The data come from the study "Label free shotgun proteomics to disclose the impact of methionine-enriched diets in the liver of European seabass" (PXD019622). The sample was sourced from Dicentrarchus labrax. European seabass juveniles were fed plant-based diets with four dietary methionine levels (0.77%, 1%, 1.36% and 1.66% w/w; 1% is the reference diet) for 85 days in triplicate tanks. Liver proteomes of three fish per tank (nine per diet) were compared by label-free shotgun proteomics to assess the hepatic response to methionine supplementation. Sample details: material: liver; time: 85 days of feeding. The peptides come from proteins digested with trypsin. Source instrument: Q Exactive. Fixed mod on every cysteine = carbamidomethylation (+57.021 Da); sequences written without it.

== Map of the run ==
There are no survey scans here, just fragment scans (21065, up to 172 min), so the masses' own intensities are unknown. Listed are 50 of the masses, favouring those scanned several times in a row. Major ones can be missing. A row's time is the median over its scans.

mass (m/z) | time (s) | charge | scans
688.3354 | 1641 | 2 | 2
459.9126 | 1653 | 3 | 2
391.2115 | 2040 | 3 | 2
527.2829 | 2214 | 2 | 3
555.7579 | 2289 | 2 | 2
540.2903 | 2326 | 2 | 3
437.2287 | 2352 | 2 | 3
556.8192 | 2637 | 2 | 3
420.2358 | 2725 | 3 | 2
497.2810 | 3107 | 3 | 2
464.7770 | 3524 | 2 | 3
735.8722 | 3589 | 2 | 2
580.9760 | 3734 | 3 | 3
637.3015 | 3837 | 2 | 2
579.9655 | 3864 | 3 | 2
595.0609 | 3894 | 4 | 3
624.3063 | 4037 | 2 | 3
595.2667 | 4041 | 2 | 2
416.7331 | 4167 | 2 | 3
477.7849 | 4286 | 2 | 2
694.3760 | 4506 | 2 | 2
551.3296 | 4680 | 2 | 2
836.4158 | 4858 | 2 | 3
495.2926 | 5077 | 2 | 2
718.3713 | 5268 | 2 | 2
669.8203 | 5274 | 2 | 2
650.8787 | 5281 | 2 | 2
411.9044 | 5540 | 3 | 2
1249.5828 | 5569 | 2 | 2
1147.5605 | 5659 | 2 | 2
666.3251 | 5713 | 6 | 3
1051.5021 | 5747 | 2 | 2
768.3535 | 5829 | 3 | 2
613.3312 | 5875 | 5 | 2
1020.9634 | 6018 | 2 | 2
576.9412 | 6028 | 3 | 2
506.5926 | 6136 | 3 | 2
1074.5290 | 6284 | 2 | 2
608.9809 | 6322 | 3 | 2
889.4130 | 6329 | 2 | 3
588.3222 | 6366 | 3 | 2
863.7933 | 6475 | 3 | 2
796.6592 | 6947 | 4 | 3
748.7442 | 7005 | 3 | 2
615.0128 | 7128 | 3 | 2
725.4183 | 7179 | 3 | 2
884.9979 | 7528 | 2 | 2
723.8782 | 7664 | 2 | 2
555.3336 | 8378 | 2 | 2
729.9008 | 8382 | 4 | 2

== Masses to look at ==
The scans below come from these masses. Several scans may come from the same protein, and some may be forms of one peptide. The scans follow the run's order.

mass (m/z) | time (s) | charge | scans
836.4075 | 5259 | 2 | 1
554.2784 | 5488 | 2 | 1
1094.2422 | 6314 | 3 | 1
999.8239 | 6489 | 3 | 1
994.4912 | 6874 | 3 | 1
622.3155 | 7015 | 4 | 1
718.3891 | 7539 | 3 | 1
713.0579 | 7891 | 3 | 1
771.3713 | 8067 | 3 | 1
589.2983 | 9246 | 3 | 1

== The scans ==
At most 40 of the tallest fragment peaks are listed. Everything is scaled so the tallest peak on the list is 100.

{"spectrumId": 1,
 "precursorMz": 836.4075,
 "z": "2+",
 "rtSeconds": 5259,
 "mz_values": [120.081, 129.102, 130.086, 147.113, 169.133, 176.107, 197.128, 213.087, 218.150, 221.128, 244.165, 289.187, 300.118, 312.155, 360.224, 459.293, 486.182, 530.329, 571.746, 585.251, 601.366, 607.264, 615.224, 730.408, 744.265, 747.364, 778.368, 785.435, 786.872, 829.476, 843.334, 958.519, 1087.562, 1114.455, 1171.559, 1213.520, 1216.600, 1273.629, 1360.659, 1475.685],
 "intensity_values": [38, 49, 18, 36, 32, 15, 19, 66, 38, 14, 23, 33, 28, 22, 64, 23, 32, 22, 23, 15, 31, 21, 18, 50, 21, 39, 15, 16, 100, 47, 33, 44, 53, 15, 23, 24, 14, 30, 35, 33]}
Peak assignments:
147.113	y1
218.150	y2
289.187	y3
360.224	y4
459.293	y5
530.329	y6
601.366	y7
730.408	y8
829.476	y9
958.519	y10
1087.562	y11
1216.600	y12
1273.629	y13
1360.659	y14
1475.685	y15
786.872	y16(2+)
197.128	b2
312.155	b3
585.251	b6
843.334	b8
1213.520	b12
129.102	y1-H2O
130.086	y1-NH3
169.133	a2
213.087	internal PD
300.118	internal PDS
486.182	internal PDSGE
615.224	internal PDSGEE
Shortlist:
1. VPDSGEEEVEAAVAAAK, 0.99
From: 2-aminomuconic semialdehyde dehydrogenase (aldh8a1, A0A8C4E694)

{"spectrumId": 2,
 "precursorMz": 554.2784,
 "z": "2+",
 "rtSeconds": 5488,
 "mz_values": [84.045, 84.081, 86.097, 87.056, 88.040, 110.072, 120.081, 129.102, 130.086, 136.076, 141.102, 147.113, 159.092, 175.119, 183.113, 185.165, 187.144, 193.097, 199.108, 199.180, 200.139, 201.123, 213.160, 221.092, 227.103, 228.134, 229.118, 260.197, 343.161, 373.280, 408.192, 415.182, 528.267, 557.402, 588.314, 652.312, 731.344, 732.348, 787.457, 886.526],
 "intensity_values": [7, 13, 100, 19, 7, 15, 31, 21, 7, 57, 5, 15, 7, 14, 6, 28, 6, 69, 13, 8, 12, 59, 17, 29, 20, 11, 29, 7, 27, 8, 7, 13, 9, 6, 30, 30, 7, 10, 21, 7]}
Peak assignments:
147.113	y1
408.192	y4
652.312	y6
229.118	b2
343.161	b3
129.102	y1-H2O
130.086	y1-NH3
588.314	y6-CH4SO
88.040	a1
201.123	a2
84.081	imm. K-NH3
86.097	imm. L/I
87.056	imm. N
120.081	imm. F
Shortlist:
1. DLNLPFGGM[+15.9949]K, 0.99
From: 2-aminomuconic semialdehyde dehydrogenase (aldh8a1, A0A8C4E694)

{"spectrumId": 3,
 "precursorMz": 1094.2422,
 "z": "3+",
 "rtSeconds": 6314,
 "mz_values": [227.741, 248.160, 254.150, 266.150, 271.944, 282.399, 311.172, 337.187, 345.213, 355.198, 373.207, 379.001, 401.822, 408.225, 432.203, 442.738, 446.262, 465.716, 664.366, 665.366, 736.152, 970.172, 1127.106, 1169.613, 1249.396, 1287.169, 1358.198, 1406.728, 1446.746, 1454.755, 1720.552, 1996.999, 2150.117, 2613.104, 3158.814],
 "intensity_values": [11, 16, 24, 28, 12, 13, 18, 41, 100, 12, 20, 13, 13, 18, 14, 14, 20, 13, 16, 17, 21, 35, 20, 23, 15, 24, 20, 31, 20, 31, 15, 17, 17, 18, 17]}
Peak assignments:
248.160	y2
345.213	y3
446.262	y4
664.366	y6
1169.613	y23(2+)
1454.755	y29(2+)
373.207	b4
254.150	b3-H2O
355.198	b4-H2O
266.150	internal PPA
311.172	internal PAAA
337.187	internal PPAA
408.225	internal PPAAA
Shortlist:
1. LTGTPPAAAYSPQGLRPGVPAESPAMVFATPTK, 0.60
From: Cytochrome c oxidase subunit 7A2-like, mitochondrial (COX7R, E6ZHP9), if the peptide is right

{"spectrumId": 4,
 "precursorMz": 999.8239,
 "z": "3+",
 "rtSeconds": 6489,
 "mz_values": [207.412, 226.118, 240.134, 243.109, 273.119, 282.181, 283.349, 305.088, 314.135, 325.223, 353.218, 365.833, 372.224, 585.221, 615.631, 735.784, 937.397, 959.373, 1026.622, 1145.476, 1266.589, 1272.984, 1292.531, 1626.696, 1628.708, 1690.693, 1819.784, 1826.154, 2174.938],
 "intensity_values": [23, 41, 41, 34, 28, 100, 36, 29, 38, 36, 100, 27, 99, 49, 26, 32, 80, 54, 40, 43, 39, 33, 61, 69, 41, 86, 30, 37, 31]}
Peak assignments:
585.221	y4
959.373	y7
1145.476	y9
1690.693	y14
1266.589	y23(2+)
282.181	b3
353.218	b4
1626.696	y14-CH4SO
325.223	a4
240.134	internal APA
273.119	internal TGN
314.135	internal PSE
Shortlist:
1. IAPAIATGNTVVAKPSEMTSVTSWMM[+15.9949]CK, 0.55
2. IAPAIATGNTVVAKPSEMTSVTSWM[+15.9949]MCK, 0.35
Same sequence; the site is what is uncertain.
From: 2-aminomuconic semialdehyde dehydrogenase (aldh8a1, A0A8C4E694)

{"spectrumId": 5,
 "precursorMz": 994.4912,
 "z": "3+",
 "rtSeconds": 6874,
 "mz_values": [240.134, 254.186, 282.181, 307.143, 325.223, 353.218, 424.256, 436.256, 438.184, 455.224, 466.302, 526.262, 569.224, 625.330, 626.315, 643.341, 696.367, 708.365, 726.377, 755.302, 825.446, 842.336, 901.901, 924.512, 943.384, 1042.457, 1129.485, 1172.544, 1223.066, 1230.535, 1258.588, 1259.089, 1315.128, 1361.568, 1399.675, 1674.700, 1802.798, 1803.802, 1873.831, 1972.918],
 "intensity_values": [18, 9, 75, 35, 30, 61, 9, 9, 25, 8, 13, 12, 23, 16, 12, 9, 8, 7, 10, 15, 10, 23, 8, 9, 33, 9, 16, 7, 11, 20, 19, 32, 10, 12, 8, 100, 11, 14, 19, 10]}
Peak assignments:
307.143	y2
438.184	y3
569.224	y4
755.302	y5
842.336	y6
943.384	y7
1042.457	y8
1129.485	y9
1230.535	y10
1361.568	y11
1674.700	y14
1802.798	y15
901.901	y15(2+)
1873.831	y16
1172.544	y21(2+)
1223.066	y22(2+)
1258.588	y23(2+)
1315.128	y24(2+)
282.181	b3
353.218	b4
466.302	b5
254.186	a3
325.223	a4
240.134	internal APA
1259.089	y23(2+) 13C
1803.802	y15 13C
Shortlist:
1. IAPAIATGNTVVAKPSEMTSVTSWMMCK, 0.99
From: 2-aminomuconic semialdehyde dehydrogenase (aldh8a1, A0A8C4E694)

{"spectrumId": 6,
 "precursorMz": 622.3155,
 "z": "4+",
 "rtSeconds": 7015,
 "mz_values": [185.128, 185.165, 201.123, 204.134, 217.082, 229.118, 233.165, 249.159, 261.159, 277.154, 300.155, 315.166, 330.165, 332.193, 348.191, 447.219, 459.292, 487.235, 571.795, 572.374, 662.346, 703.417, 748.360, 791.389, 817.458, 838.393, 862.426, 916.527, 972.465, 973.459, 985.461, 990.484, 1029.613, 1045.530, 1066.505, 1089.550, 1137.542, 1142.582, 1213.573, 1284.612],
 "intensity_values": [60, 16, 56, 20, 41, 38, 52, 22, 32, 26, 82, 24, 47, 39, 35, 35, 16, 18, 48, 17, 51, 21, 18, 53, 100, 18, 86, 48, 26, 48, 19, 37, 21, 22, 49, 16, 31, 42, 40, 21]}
Peak assignments:
204.134	y2
332.193	y3
447.219	y4
662.346	y6
791.389	y7
862.426	y8
990.484	y9
1089.550	y10
185.128	b2
300.155	b3
315.166	y3-NH3
972.465	y9-H2O
973.459	y9-NH3
487.235	y9-NH3(2+)
330.165	internal LES
Shortlist:
1. LADLLESHLEEFVQAESKDQGK, 0.90
From: 2-aminomuconic semialdehyde dehydrogenase (aldh8a1, A0A8C4E694)

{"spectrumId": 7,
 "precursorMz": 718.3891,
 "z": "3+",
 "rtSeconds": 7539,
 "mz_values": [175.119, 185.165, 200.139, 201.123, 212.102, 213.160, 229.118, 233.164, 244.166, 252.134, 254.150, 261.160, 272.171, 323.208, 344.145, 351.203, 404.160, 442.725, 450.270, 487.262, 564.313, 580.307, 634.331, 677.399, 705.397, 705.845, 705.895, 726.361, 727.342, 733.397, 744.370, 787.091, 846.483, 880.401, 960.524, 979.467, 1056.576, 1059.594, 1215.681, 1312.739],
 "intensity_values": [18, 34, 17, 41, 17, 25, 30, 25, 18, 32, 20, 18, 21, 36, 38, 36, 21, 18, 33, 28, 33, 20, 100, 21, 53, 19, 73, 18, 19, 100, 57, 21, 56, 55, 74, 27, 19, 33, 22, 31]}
Peak assignments:
175.119	y1
272.171	y2
487.262	y5
634.331	y6
733.397	y7
846.483	y8
960.524	y9
1059.594	y10
1215.681	y12
1312.739	y13
705.397	y14(2+)
744.370	b7
726.361	b7-H2O
727.342	b7-NH3
185.165	internal IV-CO
213.160	internal IV
252.134	internal PPG
254.150	internal GVP
351.203	internal GVPP
404.160	internal M[+15.9949]QQ
450.270	internal PPGVV
564.313	internal PPGVVN
705.895	y14(2+) 13C
Shortlist:
1. LM[+15.9949]QQAGVPPGVVNIVFGTGPR, 0.99
From: 2-aminomuconic semialdehyde dehydrogenase (aldh8a1, A0A8C4E694)

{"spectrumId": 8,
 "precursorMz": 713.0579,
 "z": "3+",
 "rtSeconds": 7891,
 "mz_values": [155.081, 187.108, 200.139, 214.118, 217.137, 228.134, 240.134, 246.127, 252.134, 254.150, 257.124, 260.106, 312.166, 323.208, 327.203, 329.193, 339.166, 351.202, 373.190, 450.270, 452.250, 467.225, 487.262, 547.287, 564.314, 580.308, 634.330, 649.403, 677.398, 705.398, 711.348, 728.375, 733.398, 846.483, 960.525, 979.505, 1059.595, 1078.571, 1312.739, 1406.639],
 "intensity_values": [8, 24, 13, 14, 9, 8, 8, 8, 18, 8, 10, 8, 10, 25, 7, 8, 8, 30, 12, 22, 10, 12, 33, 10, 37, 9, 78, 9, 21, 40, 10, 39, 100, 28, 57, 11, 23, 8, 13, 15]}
Against scan 7, the neutral mass is about 15.99 Da lighter. Recurring here: that scan's y5, y6, y7, y8, y9, y10, y13 and y14(2+). Moved by the same mass: that scan's b7 to 728.375.
Peak assignments:
329.193	y3
487.262	y5
634.330	y6
733.398	y7
846.483	y8
960.525	y9
1059.595	y10
1312.739	y13
705.398	y14(2+)
373.190	b3
728.375	b7
979.505	b10
1078.571	b11
312.166	y3-NH3
711.348	b7-NH3
217.137	a2
155.081	internal PG
200.139	internal NI-CO
214.118	internal VN
228.134	internal NI
252.134	internal PPG
254.150	internal GVP
257.124	internal QQ
260.106	internal MQ
327.203	internal VNI
351.202	internal GVPP
450.270	internal PPGVV
564.314	internal PPGVVN
Shortlist:
1. LMQQAGVPPGVVNIVFGTGPR, 0.99
From: 2-aminomuconic semialdehyde dehydrogenase (aldh8a1, A0A8C4E694)

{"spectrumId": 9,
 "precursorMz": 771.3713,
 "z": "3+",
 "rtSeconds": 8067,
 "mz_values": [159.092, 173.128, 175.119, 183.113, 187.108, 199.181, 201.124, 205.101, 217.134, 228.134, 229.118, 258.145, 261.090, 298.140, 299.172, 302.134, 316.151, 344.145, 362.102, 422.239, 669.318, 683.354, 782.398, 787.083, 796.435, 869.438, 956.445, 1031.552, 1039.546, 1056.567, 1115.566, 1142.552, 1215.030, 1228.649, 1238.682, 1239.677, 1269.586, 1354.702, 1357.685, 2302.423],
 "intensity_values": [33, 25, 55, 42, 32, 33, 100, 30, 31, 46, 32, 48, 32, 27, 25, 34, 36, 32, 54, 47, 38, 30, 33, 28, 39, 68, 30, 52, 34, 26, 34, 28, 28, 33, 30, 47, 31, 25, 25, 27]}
Peak assignments: no ion series assigned
Shortlist: unknown

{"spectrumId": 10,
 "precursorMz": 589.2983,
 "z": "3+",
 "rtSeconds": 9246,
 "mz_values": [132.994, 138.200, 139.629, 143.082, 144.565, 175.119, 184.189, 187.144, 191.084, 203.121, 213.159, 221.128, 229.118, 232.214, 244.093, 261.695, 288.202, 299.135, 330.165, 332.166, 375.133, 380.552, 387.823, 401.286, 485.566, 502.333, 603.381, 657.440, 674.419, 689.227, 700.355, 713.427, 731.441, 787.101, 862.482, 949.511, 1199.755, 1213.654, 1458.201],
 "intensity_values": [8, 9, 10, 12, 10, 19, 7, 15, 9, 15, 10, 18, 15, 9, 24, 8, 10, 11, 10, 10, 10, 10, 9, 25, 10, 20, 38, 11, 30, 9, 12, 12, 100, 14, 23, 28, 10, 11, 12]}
Peak assignments: no ion series assigned
Shortlist: no peptide assigned

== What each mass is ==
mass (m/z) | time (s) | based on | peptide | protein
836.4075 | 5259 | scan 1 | VPDSGEEEVEAAVAAAK | aldh8a1
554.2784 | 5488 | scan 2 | DLNLPFGGM[+15.9949]K | aldh8a1
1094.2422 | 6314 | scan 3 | LTGTPPAAAYSPQGLRPGVPAESPAMVFATPTK (uncertain) | COX7R, if the peptide is right
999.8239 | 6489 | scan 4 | IAPAIATGNTVVAKPSEMTSVTSWMM[+15.9949]CK (site uncertain) | aldh8a1
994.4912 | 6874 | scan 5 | IAPAIATGNTVVAKPSEMTSVTSWMMCK | aldh8a1
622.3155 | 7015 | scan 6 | LADLLESHLEEFVQAESKDQGK | aldh8a1
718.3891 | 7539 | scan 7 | LM[+15.9949]QQAGVPPGVVNIVFGTGPR | aldh8a1
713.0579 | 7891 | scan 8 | LMQQAGVPPGVVNIVFGTGPR | aldh8a1
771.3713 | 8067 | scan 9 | no label | -
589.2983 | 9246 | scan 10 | no label | -

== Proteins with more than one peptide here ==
- Scans 1, 2, 4, 5, 6, 7 and 8: 5 peptides of 2-aminomuconic semialdehyde dehydrogenase (aldh8a1, A0A8C4E694). These scans cover residues 38-54, 75-96, 164-212 and 451-460 of its 486 residues.